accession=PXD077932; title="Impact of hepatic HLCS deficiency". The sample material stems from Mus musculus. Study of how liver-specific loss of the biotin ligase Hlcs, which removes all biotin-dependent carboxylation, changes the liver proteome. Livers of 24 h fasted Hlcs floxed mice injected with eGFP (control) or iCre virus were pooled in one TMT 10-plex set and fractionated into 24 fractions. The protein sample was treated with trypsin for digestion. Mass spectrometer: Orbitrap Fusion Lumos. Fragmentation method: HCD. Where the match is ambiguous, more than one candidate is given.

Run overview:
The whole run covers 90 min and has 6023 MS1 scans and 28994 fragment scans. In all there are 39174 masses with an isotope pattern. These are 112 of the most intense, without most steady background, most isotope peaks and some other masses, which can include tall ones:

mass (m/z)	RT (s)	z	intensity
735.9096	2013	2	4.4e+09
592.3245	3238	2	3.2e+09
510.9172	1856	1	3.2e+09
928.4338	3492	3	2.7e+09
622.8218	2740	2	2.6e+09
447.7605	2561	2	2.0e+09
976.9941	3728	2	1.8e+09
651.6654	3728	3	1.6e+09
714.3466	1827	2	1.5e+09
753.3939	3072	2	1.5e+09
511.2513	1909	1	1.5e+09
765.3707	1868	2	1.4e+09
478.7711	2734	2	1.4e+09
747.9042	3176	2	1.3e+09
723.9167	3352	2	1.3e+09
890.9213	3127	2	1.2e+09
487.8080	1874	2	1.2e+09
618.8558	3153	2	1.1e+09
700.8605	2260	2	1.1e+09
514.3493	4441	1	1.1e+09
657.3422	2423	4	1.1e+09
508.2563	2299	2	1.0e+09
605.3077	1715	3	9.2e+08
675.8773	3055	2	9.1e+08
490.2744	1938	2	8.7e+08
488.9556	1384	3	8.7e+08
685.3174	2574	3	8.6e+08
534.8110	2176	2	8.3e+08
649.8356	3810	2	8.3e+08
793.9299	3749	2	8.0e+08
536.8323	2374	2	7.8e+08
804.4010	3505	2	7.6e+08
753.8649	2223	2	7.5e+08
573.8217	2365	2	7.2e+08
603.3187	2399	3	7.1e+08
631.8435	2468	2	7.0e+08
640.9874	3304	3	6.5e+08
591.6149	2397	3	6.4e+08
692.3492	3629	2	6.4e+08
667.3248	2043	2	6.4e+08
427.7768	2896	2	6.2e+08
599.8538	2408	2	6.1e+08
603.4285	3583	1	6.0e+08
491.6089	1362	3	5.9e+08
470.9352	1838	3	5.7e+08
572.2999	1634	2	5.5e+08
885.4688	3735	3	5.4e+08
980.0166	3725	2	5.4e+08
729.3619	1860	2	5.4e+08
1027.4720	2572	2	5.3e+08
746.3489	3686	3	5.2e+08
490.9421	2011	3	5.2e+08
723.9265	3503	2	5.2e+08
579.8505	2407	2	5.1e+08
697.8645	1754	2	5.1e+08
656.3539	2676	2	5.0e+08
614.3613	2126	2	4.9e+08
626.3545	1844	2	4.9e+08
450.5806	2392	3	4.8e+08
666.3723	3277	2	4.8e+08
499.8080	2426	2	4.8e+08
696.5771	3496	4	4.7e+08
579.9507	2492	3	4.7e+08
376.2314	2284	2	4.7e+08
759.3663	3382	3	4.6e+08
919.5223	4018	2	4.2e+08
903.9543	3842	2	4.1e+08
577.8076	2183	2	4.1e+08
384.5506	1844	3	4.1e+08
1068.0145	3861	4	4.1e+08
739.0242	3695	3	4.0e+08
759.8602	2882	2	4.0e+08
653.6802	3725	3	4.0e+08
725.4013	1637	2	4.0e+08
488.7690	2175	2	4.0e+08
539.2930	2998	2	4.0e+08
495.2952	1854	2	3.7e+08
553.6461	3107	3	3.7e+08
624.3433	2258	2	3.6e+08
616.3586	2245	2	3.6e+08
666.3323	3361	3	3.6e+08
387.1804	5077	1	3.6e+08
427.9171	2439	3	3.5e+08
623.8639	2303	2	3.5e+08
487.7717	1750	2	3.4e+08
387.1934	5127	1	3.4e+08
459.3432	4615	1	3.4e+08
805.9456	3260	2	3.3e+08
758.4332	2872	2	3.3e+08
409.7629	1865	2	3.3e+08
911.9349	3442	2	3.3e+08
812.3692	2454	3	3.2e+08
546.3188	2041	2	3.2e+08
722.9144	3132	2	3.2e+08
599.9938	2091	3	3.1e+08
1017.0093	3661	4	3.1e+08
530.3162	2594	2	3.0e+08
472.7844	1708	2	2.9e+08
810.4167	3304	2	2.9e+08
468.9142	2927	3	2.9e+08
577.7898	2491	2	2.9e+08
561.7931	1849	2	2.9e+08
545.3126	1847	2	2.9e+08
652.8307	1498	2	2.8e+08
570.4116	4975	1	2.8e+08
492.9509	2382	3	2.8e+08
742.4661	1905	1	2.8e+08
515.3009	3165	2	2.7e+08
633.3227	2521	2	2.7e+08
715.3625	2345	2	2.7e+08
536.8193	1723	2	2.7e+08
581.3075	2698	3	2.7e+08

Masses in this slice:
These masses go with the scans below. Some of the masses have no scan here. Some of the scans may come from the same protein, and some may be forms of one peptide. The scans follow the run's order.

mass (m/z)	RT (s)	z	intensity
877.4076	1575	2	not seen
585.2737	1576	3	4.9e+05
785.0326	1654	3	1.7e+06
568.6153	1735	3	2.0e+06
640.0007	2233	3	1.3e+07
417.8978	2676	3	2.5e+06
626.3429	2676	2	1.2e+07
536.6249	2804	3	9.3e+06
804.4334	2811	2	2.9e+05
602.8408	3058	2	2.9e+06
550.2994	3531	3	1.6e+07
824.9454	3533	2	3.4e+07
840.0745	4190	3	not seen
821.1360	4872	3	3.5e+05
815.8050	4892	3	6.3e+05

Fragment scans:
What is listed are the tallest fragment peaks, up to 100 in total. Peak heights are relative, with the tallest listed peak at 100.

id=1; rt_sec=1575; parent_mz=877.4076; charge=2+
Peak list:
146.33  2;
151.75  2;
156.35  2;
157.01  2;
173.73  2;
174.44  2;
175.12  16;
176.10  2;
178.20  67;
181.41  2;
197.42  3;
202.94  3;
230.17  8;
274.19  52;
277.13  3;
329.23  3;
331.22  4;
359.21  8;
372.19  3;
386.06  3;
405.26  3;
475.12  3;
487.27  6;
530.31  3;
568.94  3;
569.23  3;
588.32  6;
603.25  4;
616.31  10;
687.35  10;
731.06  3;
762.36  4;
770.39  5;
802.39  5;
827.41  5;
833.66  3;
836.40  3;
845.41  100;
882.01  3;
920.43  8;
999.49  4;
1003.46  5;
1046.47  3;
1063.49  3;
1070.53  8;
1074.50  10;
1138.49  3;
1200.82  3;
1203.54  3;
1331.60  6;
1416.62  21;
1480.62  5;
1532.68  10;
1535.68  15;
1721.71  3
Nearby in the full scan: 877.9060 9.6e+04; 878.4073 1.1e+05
Possible peptides: {"(+229.16)-EQEAM(+15.99)GTAAC(+57.02)ADVR": 0.99}
From: Vacuolar protein sorting-associated protein 52 homolog (Vps52, Q8C754)
Annotated peaks: 175.12 -> y(1) | 230.17 -> whole tag | 274.19 -> y(2) | 331.22 -> a(1) | 359.21 -> b(1) | 372.19 -> y(3)-17 | 487.27 -> b(2) | 588.32 -> a(3) | 603.25 -> y(5)-17 | 616.31 -> b(3) | 687.35 -> b(4) | 762.36 -> y(7) | 770.39 -> b(5)-64 | 827.41 -> b(6)-64 | 845.41 -> precursor-64^2+ | 920.43 -> y(9) | 999.49 -> b(8)-64 | 1003.46 -> y(10)-64 | 1046.47 -> b(8)-17 | 1063.49 -> b(8) | 1070.53 -> b(9)-64 | 1074.50 -> y(11)-64 | 1138.49 -> y(11) | 1203.54 -> y(12)-64 | 1331.60 -> y(13)-64 | 1416.62 -> b(12)-64 | 1480.62 -> b(12)

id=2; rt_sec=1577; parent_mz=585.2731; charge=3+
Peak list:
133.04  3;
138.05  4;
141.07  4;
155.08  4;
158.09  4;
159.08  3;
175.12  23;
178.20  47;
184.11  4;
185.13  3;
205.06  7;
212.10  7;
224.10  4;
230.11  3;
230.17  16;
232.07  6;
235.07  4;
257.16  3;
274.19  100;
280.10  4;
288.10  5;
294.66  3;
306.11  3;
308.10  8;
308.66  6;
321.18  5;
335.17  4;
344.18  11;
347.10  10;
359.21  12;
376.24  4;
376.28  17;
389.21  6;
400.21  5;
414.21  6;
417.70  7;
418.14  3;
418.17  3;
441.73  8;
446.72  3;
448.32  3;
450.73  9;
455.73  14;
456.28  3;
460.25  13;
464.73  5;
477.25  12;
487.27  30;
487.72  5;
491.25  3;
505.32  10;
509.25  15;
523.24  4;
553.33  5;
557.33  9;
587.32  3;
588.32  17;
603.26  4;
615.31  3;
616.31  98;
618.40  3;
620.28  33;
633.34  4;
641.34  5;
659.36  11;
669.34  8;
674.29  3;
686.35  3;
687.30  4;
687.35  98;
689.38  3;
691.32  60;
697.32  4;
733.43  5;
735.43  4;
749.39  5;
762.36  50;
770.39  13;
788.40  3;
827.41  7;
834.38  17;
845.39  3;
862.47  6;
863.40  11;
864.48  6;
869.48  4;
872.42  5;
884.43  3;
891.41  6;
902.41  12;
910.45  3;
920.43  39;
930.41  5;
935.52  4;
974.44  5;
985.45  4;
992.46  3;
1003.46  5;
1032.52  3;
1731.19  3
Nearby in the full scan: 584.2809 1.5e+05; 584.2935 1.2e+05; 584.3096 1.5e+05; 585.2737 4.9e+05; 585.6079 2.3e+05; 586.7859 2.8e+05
The same neutral mass as scan 1, at another charge and at about the same time. Shared peaks include scan 1's b(1), b(2), b(3), b(4), y(1), y(2), y(7) and y(9).
Possible peptides: {"(+229.16)-EQEAM(+15.99)GTAAC(+57.02)ADVR": 0.99}
From: Vacuolar protein sorting-associated protein 52 homolog (Vps52, Q8C754)
Annotated peaks: 133.04 -> imm. C(cam) | 141.07 -> internal-GT-18 | 158.09 -> y(1)-17 | 159.08 -> internal-GT | 175.12 -> y(1) | 205.06 -> internal-M(+15.99)G | 212.10 -> internal-GTA-18 | 230.11 -> internal-GTA | 230.17 -> whole tag | 232.07 -> internal-AC(+57.02) | 257.16 -> y(2)-17 | 274.19 -> y(2) | 288.10 -> internal-M(+15.99)GT-18 | 306.11 -> internal-M(+15.99)GT | 347.10 -> internal-C(+57.02)AD | 359.21 -> b(1) | 389.21 -> y(3) | 418.14 -> internal-AC(+57.02)AD | 460.25 -> y(4) | 487.27 -> b(2) | 588.32 -> a(3) | 603.26 -> y(5)-17 | 616.31 -> b(3) | 620.28 -> y(5) | 659.36 -> a(4) | 669.34 -> b(4)-18 | 674.29 -> y(6)-17 | 687.35 -> b(4) | 691.32 -> y(6) | 762.36 -> y(7) | 770.39 -> b(5)-64 | 827.41 -> b(6)-64 | 834.38 -> b(5) | 845.39 -> y(8)-18 | 863.40 -> y(8) | 891.41 -> b(6) | 902.41 -> y(9)-18 | 920.43 -> y(9) | 974.44 -> b(7)-18 | 992.46 -> b(7) | 1003.46 -> y(10)-64

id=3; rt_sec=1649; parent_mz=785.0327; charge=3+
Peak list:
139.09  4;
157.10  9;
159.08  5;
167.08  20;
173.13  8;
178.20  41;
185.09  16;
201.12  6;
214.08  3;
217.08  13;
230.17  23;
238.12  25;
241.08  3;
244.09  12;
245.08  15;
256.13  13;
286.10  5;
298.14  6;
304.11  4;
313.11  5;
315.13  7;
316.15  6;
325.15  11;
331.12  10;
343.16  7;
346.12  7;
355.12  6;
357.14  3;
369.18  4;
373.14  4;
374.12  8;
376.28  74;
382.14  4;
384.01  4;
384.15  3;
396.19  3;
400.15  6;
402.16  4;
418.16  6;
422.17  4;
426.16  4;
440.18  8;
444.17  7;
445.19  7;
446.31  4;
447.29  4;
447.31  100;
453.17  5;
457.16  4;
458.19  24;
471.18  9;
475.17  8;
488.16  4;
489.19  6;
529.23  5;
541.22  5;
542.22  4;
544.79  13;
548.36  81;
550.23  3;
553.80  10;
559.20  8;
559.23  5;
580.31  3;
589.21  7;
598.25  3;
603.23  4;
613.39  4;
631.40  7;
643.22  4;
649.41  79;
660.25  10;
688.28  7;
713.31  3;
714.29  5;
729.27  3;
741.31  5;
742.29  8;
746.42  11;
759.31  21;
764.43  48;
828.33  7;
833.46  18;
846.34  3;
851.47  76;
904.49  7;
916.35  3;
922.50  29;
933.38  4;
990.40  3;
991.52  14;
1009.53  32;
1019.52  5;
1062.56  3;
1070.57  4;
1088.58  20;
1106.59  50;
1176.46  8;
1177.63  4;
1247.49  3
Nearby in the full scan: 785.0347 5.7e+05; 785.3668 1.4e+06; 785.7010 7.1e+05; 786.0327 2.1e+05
Possible peptides: {"VTDEENASSGADAPSASDTTAK(+229.16)": 0.99}
From: E3 SUMO-protein ligase RanBP2 (Ranbp2, Q9ERU9)
Annotated peaks: 157.10 -> internal-PS-28 | 159.08 -> internal-AS | 167.08 -> internal-PS-18 | 173.13 -> a(2) | 185.09 -> internal-PS | 201.12 -> b(2) | 217.08 -> internal-TD | 230.17 -> whole tag | 238.12 -> internal-APS-18 | 244.09 -> internal-EN | 245.08 -> internal-DE | 256.13 -> internal-APS | 286.10 -> internal-SDT-18 | 298.14 -> b(3)-18 | 304.11 -> internal-SDT | 315.13 -> internal-ENA | 316.15 -> b(3) | 331.12 -> internal-SGAD | 343.16 -> internal-PSAS | 346.12 -> internal-TDE | 355.12 -> internal-EEN-18 | 373.14 -> internal-EEN | 374.12 -> internal-DEE | 376.28 -> y(1) | 402.16 -> internal-ENAS | 444.17 -> internal-EENA | 445.19 -> b(4) | 447.31 -> y(2) | 458.19 -> internal-PSASD | 475.17 -> internal-TDEE | 488.16 -> internal-DEEN | 544.79 -> y(9)-18^2+ | 548.36 -> y(3) | 553.80 -> y(9)^2+ | 559.23 -> internal-PSASDT | 580.31 -> y(10)-18^2+ | 631.40 -> y(4)-18 | 649.41 -> y(4) | 688.28 -> b(6) | 741.31 -> b(7)-18 | 742.29 -> b(7)-17 | 746.42 -> y(5)-18 | 759.31 -> b(7) | 764.43 -> y(5) | 828.33 -> b(8)-18 | 833.46 -> y(6)-18 | 846.34 -> b(8) | 851.47 -> y(6) | 904.49 -> y(7)-18 | 916.35 -> b(9)-17 | 922.50 -> y(7) | 933.38 -> b(9) | 990.40 -> b(10) | 991.52 -> y(8)-18 | 1009.53 -> y(8) | 1088.58 -> y(9)-18 | 1106.59 -> y(9) | 1176.46 -> b(12) | 1177.63 -> y(10) | 1247.49 -> b(13)

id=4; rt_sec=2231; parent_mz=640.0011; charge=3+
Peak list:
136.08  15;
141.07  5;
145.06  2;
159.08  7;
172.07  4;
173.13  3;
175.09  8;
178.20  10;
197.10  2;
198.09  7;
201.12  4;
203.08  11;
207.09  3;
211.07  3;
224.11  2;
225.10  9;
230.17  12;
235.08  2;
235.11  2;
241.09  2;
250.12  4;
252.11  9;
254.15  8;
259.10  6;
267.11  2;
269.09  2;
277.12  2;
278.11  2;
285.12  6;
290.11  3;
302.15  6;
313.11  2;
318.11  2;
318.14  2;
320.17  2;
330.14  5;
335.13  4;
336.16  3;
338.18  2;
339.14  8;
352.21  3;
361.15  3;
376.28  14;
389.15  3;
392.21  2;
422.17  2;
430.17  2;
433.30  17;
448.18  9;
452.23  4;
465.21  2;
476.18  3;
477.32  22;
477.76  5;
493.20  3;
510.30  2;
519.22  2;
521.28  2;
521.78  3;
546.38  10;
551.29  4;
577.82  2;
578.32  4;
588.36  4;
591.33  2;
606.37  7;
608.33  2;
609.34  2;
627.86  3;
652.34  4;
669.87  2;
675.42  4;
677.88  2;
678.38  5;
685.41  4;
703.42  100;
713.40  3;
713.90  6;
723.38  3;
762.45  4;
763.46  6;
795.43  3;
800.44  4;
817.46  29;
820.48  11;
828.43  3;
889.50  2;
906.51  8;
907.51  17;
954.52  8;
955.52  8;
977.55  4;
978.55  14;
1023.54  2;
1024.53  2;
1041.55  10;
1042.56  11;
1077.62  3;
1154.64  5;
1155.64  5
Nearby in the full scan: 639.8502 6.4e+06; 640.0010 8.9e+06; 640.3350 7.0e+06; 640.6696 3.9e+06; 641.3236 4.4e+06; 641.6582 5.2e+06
Possible peptides: {"ASGNYATVISHNPETK(+229.16)": 0.99}
From: Large ribosomal subunit protein uL2 (Rpl8, P62918)
Annotated peaks: 136.08 -> imm. Y | 141.07 -> b(2)-18 | 145.06 -> internal-SG | 159.08 -> b(2) | 172.07 -> internal-GN | 173.13 -> internal-TV-28 | 197.10 -> internal-SH-28 | 198.09 -> b(3)-18 | 201.12 -> internal-TV | 207.09 -> internal-SH-18 | 224.11 -> internal-HN-28 | 225.10 -> internal-SH | 230.17 -> whole tag | 235.11 -> internal-YA | 241.09 -> internal-SGN-18 | 250.12 -> internal-NY-28 | 252.11 -> internal-HN | 259.10 -> internal-SGN | 278.11 -> internal-NY | 313.11 -> b(4)-17 | 318.14 -> internal-YAT-18 | 320.17 -> internal-ISH-18 | 330.14 -> b(4) | 335.13 -> internal-GNY | 336.16 -> internal-YAT | 338.18 -> internal-ISH | 339.14 -> internal-SHN | 352.21 -> y(4)^2+ | 376.28 -> y(1) | 422.17 -> internal-SGNY | 452.23 -> internal-ISHN | 465.21 -> a(5) | 476.18 -> b(5)-17 | 477.32 -> y(2) | 477.76 -> y(6)^2+ | 493.20 -> b(5) | 521.28 -> y(7)^2+ | 521.78 -> y(7)^2+ isotope | 577.82 -> y(8)^2+ | 588.36 -> y(3)-18 | 606.37 -> y(3) | 677.88 -> y(10)^2+ | 685.41 -> y(4)-18 | 703.42 -> y(4) | 713.40 -> y(11)^2+ | 800.44 -> y(5)-17 | 817.46 -> y(5) | 954.52 -> y(6) | 955.52 -> y(6) isotope | 1023.54 -> y(7)-18 | 1024.53 -> y(7)-17 | 1041.55 -> y(7) | 1042.56 -> y(7) isotope | 1154.64 -> y(8) | 1155.64 -> y(8) isotope

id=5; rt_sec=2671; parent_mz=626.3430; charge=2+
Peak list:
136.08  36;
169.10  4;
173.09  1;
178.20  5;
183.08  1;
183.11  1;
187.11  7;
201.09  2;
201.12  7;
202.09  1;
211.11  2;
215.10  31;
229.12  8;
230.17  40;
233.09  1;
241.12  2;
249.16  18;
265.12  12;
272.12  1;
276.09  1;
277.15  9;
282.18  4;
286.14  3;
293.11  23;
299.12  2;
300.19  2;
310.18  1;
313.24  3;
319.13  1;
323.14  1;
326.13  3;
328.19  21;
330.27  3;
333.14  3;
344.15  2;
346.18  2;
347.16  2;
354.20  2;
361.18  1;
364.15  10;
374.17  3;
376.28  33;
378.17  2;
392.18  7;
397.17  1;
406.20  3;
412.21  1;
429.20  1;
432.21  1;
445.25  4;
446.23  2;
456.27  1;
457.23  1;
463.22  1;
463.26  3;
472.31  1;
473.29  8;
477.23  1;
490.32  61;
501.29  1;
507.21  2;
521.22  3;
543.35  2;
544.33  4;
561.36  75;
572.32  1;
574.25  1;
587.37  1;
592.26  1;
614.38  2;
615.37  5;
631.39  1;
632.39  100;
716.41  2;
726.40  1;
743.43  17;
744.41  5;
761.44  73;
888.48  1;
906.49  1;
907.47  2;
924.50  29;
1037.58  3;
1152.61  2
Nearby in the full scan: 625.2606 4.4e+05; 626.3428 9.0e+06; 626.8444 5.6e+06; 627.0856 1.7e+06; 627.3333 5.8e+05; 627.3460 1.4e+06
Possible peptides: {"EVVESFANK(+229.16)": 0.99}
From: E3 SUMO-protein ligase RanBP2 (Ranbp2, Q9ERU9)
Annotated peaks: 201.12 -> a(2) | 211.11 -> b(2)-18 | 229.12 -> b(2) | 230.17 -> whole tag | 300.19 -> a(3) | 310.18 -> b(3)-18 | 328.19 -> b(3) | 364.15 -> internal-ESF | 376.28 -> y(1) | 457.23 -> b(4) | 463.22 -> internal-VESF | 472.31 -> y(2)-18 | 473.29 -> y(2)-17 | 490.32 -> y(2) | 543.35 -> y(3)-18 | 544.33 -> y(3)-17 | 561.36 -> y(3) | 906.49 -> y(6)-18 | 907.47 -> y(6)-17 | 924.50 -> y(6)

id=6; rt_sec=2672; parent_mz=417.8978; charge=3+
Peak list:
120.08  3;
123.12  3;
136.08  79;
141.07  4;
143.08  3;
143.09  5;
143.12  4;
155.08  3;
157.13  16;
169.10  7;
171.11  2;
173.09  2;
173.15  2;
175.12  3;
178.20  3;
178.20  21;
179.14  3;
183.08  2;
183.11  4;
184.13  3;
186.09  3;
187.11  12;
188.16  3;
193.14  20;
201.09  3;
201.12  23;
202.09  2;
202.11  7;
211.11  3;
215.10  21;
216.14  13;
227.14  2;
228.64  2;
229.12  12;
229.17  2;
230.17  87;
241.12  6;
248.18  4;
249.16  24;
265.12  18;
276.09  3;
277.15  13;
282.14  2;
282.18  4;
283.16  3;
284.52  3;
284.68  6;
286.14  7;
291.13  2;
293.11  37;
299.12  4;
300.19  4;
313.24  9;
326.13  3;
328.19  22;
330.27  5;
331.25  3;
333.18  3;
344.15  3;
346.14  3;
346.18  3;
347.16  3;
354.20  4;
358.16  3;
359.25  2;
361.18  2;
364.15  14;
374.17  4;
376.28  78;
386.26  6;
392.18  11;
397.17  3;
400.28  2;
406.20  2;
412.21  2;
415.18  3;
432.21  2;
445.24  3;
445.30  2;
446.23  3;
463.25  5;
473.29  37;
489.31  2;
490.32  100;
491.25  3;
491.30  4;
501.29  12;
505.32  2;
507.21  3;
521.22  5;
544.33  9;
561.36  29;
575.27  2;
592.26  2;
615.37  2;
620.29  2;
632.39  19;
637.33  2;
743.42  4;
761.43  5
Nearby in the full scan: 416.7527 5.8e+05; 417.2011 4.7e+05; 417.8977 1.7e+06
The same neutral mass as scan 5, in a different charge state and at about the same time. The peaks in common include that scan's b(2), b(3), y(1), y(2) and y(3).
Possible peptides: {"EVVESFANK(+229.16)": 0.95}
From: E3 SUMO-protein ligase RanBP2 (Ranbp2, Q9ERU9)
Annotated peaks: 120.08 -> imm. F | 201.12 -> a(2) | 211.11 -> b(2)-18 | 229.12 -> b(2) | 230.17 -> whole tag | 300.19 -> a(3) | 328.19 -> b(3) | 346.14 -> internal-ESF-18 | 359.25 -> y(1)-17 | 364.15 -> internal-ESF | 376.28 -> y(1) | 473.29 -> y(2)-17 | 490.32 -> y(2) | 544.33 -> y(3)-17 | 561.36 -> y(3)

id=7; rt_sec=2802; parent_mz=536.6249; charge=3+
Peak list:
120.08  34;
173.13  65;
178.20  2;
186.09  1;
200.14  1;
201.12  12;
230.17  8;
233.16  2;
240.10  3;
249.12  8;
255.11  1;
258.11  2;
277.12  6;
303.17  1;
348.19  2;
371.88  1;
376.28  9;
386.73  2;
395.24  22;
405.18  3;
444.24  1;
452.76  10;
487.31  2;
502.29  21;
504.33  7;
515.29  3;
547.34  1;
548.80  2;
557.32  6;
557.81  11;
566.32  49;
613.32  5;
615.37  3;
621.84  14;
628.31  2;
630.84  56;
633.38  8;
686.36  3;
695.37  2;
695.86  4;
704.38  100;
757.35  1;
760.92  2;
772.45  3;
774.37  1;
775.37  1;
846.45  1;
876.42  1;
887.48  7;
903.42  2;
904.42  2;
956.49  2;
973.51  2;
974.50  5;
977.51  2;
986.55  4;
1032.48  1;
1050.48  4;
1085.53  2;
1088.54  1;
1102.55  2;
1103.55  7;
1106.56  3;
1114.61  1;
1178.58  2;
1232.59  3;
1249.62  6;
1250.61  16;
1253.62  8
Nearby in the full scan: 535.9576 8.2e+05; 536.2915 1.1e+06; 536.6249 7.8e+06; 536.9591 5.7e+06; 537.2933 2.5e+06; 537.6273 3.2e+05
Possible peptides: {"SLFEQVDREQK(+229.16)": 0.99}
From: Dehydrogenase/reductase SDR family member 1 (Dhrs1, Q99L04)
Annotated peaks: 120.08 -> imm. F | 173.13 -> a(2) | 201.12 -> b(2) | 230.17 -> whole tag | 240.10 -> internal-EQ-18 | 249.12 -> internal-FE-28 | 258.11 -> internal-EQ | 277.12 -> internal-FE | 348.19 -> b(3) | 376.28 -> y(1) | 386.73 -> y(4)-17^2+ | 395.24 -> y(4)^2+ | 405.18 -> internal-FEQ | 444.24 -> y(5)-17^2+ | 452.76 -> y(5)^2+ | 487.31 -> y(2)-17 | 502.29 -> y(6)^2+ | 504.33 -> y(2) | 557.32 -> y(7)-18^2+ | 557.81 -> y(7)-17^2+ | 566.32 -> y(7)^2+ | 615.37 -> y(3)-18 | 621.84 -> y(8)-18^2+ | 630.84 -> y(8)^2+ | 633.38 -> y(3) | 695.37 -> y(9)-18^2+ | 695.86 -> y(9)-17^2+ | 760.92 -> y(10)^2+ | 772.45 -> y(4)-17 | 887.48 -> y(5)-17 | 986.55 -> y(6)-17 | 1114.61 -> y(7)-17 | 1232.59 -> b(10)

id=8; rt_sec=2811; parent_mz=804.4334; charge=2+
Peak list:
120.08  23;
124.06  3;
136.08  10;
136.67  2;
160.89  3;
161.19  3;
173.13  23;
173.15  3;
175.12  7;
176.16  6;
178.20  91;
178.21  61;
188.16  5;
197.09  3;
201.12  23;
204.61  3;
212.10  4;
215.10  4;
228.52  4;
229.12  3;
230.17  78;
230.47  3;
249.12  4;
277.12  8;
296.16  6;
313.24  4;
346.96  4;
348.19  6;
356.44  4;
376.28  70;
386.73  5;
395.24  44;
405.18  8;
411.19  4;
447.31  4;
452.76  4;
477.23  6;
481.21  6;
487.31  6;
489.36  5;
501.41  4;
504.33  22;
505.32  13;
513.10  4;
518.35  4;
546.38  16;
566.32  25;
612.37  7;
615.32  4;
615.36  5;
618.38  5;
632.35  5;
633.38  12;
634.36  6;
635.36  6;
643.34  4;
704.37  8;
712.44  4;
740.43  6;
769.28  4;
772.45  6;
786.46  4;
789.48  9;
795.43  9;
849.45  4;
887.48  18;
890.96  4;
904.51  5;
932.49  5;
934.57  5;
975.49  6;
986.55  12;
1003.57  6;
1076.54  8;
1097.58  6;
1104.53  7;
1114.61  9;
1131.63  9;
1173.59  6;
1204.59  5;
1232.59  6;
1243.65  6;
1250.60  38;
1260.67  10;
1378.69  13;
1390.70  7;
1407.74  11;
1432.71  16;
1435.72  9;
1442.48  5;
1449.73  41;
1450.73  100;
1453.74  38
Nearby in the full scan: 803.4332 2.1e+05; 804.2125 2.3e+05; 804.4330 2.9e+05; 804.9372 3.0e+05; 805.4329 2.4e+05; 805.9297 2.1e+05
Same neutral mass as scan 7, in a different charge state and at about the same time. Recurring here: that scan's b(2), b(3), b(10), y(1), y(2), y(3), y(5)^2+ and y(7)^2+.
Possible peptides: {"SLFEQVDREQK(+229.16)": 0.99}
From: Dehydrogenase/reductase SDR family member 1 (Dhrs1, Q99L04)
Annotated peaks: 120.08 -> imm. F | 173.13 -> a(2) | 201.12 -> b(2) | 230.17 -> whole tag | 348.19 -> b(3) | 376.28 -> y(1) | 405.18 -> internal-FEQ | 452.76 -> y(5)^2+ | 477.23 -> b(4) | 487.31 -> y(2)-17 | 504.33 -> y(2) | 566.32 -> y(7)^2+ | 615.36 -> y(3)-18 | 633.38 -> y(3) | 772.45 -> y(4)-17 | 789.48 -> y(4) | 795.43 -> precursor-18^2+ | 887.48 -> y(5)-17 | 904.51 -> y(5) | 975.49 -> b(8) | 986.55 -> y(6)-17 | 1003.57 -> y(6) | 1076.54 -> a(9) | 1104.53 -> b(9) | 1114.61 -> y(7)-17 | 1131.63 -> y(7) | 1204.59 -> a(10) | 1232.59 -> b(10) | 1243.65 -> y(8)-17 | 1260.67 -> y(8) | 1407.74 -> y(9)

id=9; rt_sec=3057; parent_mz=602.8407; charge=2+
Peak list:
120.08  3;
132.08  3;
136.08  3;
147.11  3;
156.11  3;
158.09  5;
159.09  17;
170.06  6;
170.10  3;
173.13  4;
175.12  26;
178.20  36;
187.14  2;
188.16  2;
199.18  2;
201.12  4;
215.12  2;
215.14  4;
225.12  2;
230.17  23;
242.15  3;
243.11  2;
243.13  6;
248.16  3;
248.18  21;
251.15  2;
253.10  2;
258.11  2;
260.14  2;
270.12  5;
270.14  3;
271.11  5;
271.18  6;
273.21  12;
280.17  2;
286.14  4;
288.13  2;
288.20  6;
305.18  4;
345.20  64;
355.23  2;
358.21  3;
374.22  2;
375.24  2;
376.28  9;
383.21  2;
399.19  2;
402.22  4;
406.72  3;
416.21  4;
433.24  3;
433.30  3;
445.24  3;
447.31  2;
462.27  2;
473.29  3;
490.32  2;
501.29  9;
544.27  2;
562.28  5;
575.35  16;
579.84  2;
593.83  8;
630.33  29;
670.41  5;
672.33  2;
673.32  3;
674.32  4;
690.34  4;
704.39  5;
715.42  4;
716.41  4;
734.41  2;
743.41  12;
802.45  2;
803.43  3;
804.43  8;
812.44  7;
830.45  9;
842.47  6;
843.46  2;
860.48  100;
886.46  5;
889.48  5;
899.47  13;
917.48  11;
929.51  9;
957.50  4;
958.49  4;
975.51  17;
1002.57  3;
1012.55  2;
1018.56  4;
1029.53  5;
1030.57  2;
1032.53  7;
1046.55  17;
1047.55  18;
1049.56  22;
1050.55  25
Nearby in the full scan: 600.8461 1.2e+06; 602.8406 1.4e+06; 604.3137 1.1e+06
Possible peptides: {"(+229.16)-DDLAVSSIR": 0.60}
From: Protein AATF (Aatf, Q9JKX4), if the peptide is right
Annotated peaks: 158.09 -> y(1)-17 | 175.12 -> y(1) | 230.17 -> whole tag | 271.18 -> y(2)-17 | 288.20 -> y(2) | 345.20 -> b(1) | 358.21 -> y(3)-17 | 375.24 -> y(3) | 445.24 -> y(4)-17 | 462.27 -> y(4) | 593.83 -> precursor-18^2+ | 715.42 -> a(5) | 743.41 -> b(5) | 802.45 -> a(6) | 812.44 -> b(6)-18 | 830.45 -> b(6) | 842.47 -> y(8)-18 | 843.46 -> y(8)-17 | 860.48 -> y(8) | 889.48 -> a(7) | 899.47 -> b(7)-18 | 917.48 -> b(7) | 1002.57 -> a(8) | 1012.55 -> b(8)-18 | 1030.57 -> b(8)

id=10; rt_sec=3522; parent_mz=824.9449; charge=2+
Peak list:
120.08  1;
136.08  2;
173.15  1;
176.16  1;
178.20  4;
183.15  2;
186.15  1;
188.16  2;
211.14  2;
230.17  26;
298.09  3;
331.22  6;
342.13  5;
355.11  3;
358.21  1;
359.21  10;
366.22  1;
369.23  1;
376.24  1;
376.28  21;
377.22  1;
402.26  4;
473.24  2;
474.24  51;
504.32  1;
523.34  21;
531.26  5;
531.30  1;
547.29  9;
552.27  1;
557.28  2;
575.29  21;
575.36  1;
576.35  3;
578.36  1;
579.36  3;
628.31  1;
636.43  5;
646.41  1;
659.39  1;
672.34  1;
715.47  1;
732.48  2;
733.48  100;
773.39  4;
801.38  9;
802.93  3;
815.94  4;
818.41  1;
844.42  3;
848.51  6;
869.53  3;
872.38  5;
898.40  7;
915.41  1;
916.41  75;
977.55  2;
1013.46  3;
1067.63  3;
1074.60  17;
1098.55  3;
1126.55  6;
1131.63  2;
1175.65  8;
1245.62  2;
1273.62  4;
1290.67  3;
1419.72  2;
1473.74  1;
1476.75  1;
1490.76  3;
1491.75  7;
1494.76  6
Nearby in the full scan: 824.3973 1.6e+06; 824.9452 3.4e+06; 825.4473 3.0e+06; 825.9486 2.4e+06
Possible peptides: {"(+229.16)-EDTPEDPLFK(+229.16)": 0.99}
From: Dehydrogenase/reductase SDR family member 1 (Dhrs1, Q99L04)
Annotated peaks: 120.08 -> imm. F | 183.15 -> internal-PL-28 | 211.14 -> internal-PL | 230.17 -> whole tag | 331.22 -> a(1) | 342.13 -> internal-PED | 358.21 -> internal-PLF | 359.21 -> b(1) | 376.28 -> y(1) | 473.24 -> internal-DPLF | 474.24 -> b(2) | 523.34 -> y(2) | 547.29 -> a(3) | 552.27 -> internal-PEDPL | 557.28 -> b(3)-18 | 575.29 -> b(3) | 636.43 -> y(3) | 672.34 -> b(4) | 715.47 -> y(4)-18 | 733.48 -> y(4) | 773.39 -> a(5) | 801.38 -> b(5) | 815.94 -> precursor-18^2+ | 848.51 -> y(5) | 898.40 -> b(6)-18 | 916.41 -> b(6) | 977.55 -> y(6) | 1013.46 -> b(7) | 1074.60 -> y(7) | 1098.55 -> a(8) | 1126.55 -> b(8) | 1175.65 -> y(8) | 1245.62 -> a(9) | 1273.62 -> b(9) | 1290.67 -> y(9)

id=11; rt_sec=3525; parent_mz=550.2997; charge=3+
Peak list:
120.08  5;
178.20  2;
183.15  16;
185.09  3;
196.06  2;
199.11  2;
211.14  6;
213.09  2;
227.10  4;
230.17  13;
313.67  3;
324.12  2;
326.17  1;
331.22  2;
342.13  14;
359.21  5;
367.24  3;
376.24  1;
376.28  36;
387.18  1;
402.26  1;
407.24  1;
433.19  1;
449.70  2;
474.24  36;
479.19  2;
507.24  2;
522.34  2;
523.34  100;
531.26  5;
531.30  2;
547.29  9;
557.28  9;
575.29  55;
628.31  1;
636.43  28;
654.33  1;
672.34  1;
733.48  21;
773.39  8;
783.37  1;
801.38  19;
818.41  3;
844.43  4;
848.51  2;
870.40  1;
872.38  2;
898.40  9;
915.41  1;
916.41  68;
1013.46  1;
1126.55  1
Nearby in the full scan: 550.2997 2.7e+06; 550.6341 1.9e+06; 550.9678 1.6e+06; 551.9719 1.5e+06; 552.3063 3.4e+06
The same neutral mass as scan 10, at another charge and at about the same time. Recurring here: that scan's b(6), b(7), b(8), y(1), y(2), y(3), y(4) and y(5).
Possible peptides: {"(+229.16)-EDTPEDPLFK(+229.16)": 0.99}
From: Dehydrogenase/reductase SDR family member 1 (Dhrs1, Q99L04)
Annotated peaks: 120.08 -> imm. F | 183.15 -> internal-PL-28 | 185.09 -> internal-DP-28 | 199.11 -> internal-TP | 211.14 -> internal-PL | 213.09 -> internal-DP | 227.10 -> internal-PE | 230.17 -> whole tag | 324.12 -> internal-PED-18 | 326.17 -> internal-DPL | 331.22 -> a(1) | 342.13 -> internal-PED | 359.21 -> b(1) | 367.24 -> y(4)^2+ | 376.28 -> y(1) | 474.24 -> b(2) | 523.34 -> y(2) | 547.29 -> a(3) | 557.28 -> b(3)-18 | 575.29 -> b(3) | 636.43 -> y(3) | 654.33 -> b(4)-18 | 672.34 -> b(4) | 733.48 -> y(4) | 773.39 -> a(5) | 783.37 -> b(5)-18 | 801.38 -> b(5) | 848.51 -> y(5) | 898.40 -> b(6)-18 | 916.41 -> b(6) | 1013.46 -> b(7) | 1126.55 -> b(8)

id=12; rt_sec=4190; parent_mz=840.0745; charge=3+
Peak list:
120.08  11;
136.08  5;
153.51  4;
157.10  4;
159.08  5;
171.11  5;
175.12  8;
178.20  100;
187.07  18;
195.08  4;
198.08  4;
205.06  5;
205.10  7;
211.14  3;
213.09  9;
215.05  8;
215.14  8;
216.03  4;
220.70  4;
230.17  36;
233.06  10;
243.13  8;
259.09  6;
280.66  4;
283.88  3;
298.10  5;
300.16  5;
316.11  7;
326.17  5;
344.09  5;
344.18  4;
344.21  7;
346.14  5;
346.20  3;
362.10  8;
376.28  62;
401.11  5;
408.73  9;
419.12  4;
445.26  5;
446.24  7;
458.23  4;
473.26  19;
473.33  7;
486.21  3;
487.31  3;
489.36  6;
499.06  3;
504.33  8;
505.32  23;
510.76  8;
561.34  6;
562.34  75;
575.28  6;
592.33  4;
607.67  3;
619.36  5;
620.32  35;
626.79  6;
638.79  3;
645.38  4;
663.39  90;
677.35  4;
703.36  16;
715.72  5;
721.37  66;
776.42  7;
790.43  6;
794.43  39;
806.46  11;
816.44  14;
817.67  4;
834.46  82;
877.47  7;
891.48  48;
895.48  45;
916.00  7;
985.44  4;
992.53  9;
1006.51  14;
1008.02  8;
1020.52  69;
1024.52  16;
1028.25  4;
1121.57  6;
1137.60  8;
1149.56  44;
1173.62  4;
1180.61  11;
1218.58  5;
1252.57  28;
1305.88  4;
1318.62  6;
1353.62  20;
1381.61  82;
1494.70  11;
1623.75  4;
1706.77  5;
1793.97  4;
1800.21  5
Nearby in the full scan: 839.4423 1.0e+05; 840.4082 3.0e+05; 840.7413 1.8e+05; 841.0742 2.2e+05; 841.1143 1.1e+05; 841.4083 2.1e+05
Possible peptides: {"(+229.16)-NEFTLGEECELETMTGEK(+229.16)": 0.99}
From: Fatty acid-binding protein, liver (Fabp1, P12710)
Annotated peaks: 120.08 -> imm. F | 159.08 -> internal-TG | 171.11 -> internal-LG | 187.07 -> internal-GE | 205.06 -> internal-EC-28 | 215.05 -> internal-EC-18 | 215.14 -> internal-TL | 230.17 -> whole tag | 233.06 -> internal-EC | 243.13 -> internal-EL | 259.09 -> internal-EE | 298.10 -> internal-GEE-18 | 300.16 -> internal-LGE | 316.11 -> internal-GEE | 326.17 -> internal-LET-18 | 344.09 -> internal-EEC-18 | 344.18 -> internal-LET | 344.21 -> b(1) | 346.14 -> internal-CEL | 362.10 -> internal-EEC | 376.28 -> y(1) | 419.12 -> internal-GEEC | 445.26 -> a(2) | 473.26 -> b(2) | 487.31 -> y(2)-18 | 505.32 -> y(2) | 562.34 -> y(3) | 592.33 -> a(3) | 620.32 -> b(3) | 645.38 -> y(4)-18 | 663.39 -> y(4) | 703.36 -> b(4)-18 | 721.37 -> b(4) | 776.42 -> y(5)-18 | 794.43 -> y(5) | 806.46 -> a(5) | 816.44 -> b(5)-18 | 834.46 -> b(5) | 877.47 -> y(6)-18 | 891.48 -> b(6) | 895.48 -> y(6) | 992.53 -> a(7) | 1006.51 -> y(7)-18 | 1020.52 -> b(7) | 1024.52 -> y(7) | 1121.57 -> a(8) | 1137.60 -> y(8) | 1149.56 -> b(8) | 1252.57 -> b(9) | 1353.62 -> a(10) | 1381.61 -> b(10) | 1494.70 -> b(11) | 1623.75 -> b(12) | 1706.77 -> b(13)-18

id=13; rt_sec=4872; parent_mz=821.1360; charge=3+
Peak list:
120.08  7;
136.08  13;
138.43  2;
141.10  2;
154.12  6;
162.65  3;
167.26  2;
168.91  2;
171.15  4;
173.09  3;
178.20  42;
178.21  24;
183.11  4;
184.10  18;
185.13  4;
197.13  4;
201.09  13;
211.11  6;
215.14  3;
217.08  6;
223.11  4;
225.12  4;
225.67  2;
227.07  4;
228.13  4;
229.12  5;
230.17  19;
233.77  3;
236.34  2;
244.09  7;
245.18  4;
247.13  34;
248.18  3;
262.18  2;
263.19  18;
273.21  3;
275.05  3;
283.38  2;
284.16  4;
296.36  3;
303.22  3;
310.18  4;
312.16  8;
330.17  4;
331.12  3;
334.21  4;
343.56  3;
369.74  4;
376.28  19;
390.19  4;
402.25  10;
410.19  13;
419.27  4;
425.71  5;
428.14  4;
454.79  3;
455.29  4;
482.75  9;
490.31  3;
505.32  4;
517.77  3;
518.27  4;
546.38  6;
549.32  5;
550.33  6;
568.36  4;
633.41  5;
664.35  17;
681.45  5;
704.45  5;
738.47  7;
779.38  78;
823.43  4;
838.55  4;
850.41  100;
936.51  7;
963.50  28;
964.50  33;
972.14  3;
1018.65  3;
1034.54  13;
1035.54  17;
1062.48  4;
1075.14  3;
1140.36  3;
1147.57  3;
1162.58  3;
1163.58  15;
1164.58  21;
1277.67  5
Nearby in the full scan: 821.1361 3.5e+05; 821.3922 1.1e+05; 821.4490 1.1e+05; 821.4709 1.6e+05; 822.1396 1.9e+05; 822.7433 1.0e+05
Possible peptides: {"(+229.16)-APVAIGVAAMSTAQM(+15.99)LASGLK(+229.16)": 0.50, "(+229.16)-APVAIGVAAM(+15.99)STAQMLASGLK(+229.16)": 0.40}
Too few site-determining ions to place the modification firmly.
From: Eukaryotic translation initiation factor 2D (Eif2d, Q61211)
Annotated peaks for the first candidate: 230.17 -> whole tag | 245.18 -> y(2)^2+ | 273.21 -> a(1) | 376.28 -> y(1) | 546.38 -> y(3) | 568.36 -> b(4) | 633.41 -> y(4) | 681.45 -> b(5) | 704.45 -> y(5) | 738.47 -> b(6)

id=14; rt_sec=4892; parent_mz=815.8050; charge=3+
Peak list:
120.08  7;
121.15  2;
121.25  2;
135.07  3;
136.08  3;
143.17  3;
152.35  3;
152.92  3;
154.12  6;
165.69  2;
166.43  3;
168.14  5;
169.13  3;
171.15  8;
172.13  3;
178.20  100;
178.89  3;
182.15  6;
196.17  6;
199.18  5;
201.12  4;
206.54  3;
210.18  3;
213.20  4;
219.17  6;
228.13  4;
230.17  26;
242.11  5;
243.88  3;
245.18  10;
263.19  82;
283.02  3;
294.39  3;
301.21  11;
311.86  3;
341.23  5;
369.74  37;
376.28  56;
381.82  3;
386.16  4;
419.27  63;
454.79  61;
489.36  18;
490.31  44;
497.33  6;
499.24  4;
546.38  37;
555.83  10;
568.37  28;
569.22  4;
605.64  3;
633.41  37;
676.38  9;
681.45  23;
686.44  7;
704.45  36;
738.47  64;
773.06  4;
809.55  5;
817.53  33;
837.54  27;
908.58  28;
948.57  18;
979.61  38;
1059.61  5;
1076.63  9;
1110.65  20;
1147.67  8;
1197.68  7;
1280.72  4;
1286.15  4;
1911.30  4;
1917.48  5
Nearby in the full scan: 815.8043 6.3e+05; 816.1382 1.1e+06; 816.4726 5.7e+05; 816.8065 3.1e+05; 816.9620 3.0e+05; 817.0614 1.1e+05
Possible peptides: {"(+229.16)-APVAIGVAAMSTAQMLASGLK(+229.16)": 0.99}
From: Eukaryotic translation initiation factor 2D (Eif2d, Q61211)
Annotated peaks: 228.13 -> internal-GVA | 230.17 -> whole tag | 245.18 -> y(2)^2+ | 301.21 -> b(1) | 376.28 -> y(1) | 489.36 -> y(2) | 497.33 -> b(3) | 546.38 -> y(3) | 568.37 -> b(4) | 633.41 -> y(4) | 681.45 -> b(5) | 686.44 -> y(5)-18 | 704.45 -> y(5) | 738.47 -> b(6) | 809.55 -> a(7) | 817.53 -> y(6) | 837.54 -> b(7) | 908.58 -> b(8) | 948.57 -> y(7) | 979.61 -> b(9) | 1059.61 -> y(8)-17 | 1076.63 -> y(8) | 1110.65 -> b(10) | 1147.67 -> y(9) | 1197.68 -> b(11) | 1280.72 -> b(12)-18

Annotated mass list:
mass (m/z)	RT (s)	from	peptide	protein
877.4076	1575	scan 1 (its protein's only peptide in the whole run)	(+229.16)-EQEAM(+15.99)GTAAC(+57.02)ADVR	Vps52 (rests on one peptide)
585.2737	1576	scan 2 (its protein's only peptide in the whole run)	(+229.16)-EQEAM(+15.99)GTAAC(+57.02)ADVR	Vps52 (rests on one peptide)
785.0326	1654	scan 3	VTDEENASSGADAPSASDTTAK(+229.16)	Ranbp2
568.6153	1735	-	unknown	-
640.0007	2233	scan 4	ASGNYATVISHNPETK(+229.16)	Rpl8
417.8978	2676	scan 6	EVVESFANK(+229.16)	Ranbp2
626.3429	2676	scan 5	EVVESFANK(+229.16)	Ranbp2
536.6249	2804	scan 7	SLFEQVDREQK(+229.16)	Dhrs1
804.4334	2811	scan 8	SLFEQVDREQK(+229.16)	Dhrs1
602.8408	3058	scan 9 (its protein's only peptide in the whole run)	(+229.16)-DDLAVSSIR (uncertain)	Aatf, if the peptide is right (rests on one peptide)
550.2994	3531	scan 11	(+229.16)-EDTPEDPLFK(+229.16)	Dhrs1
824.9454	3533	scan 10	(+229.16)-EDTPEDPLFK(+229.16)	Dhrs1
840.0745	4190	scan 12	(+229.16)-NEFTLGEECELETMTGEK(+229.16)	Fabp1
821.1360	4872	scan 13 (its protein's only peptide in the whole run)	(+229.16)-APVAIGVAAMSTAQM(+15.99)LASGLK(+229.16) (site uncertain)	Eif2d (rests on one peptide)
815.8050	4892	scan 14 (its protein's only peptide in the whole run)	(+229.16)-APVAIGVAAMSTAQMLASGLK(+229.16)	Eif2d (rests on one peptide)

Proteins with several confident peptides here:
- Scans 3, 5 and 6: 2 peptides of E3 SUMO-protein ligase RanBP2 (Ranbp2, Q9ERU9). These scans cover residues 371-379 and 2028-2049 of its 3053 residues.
- Scans 7, 8, 10 and 11: 2 peptides of Dehydrogenase/reductase SDR family member 1 (Dhrs1, Q99L04). These scans cover residues 73-83 and 208-217 of its 313 residues.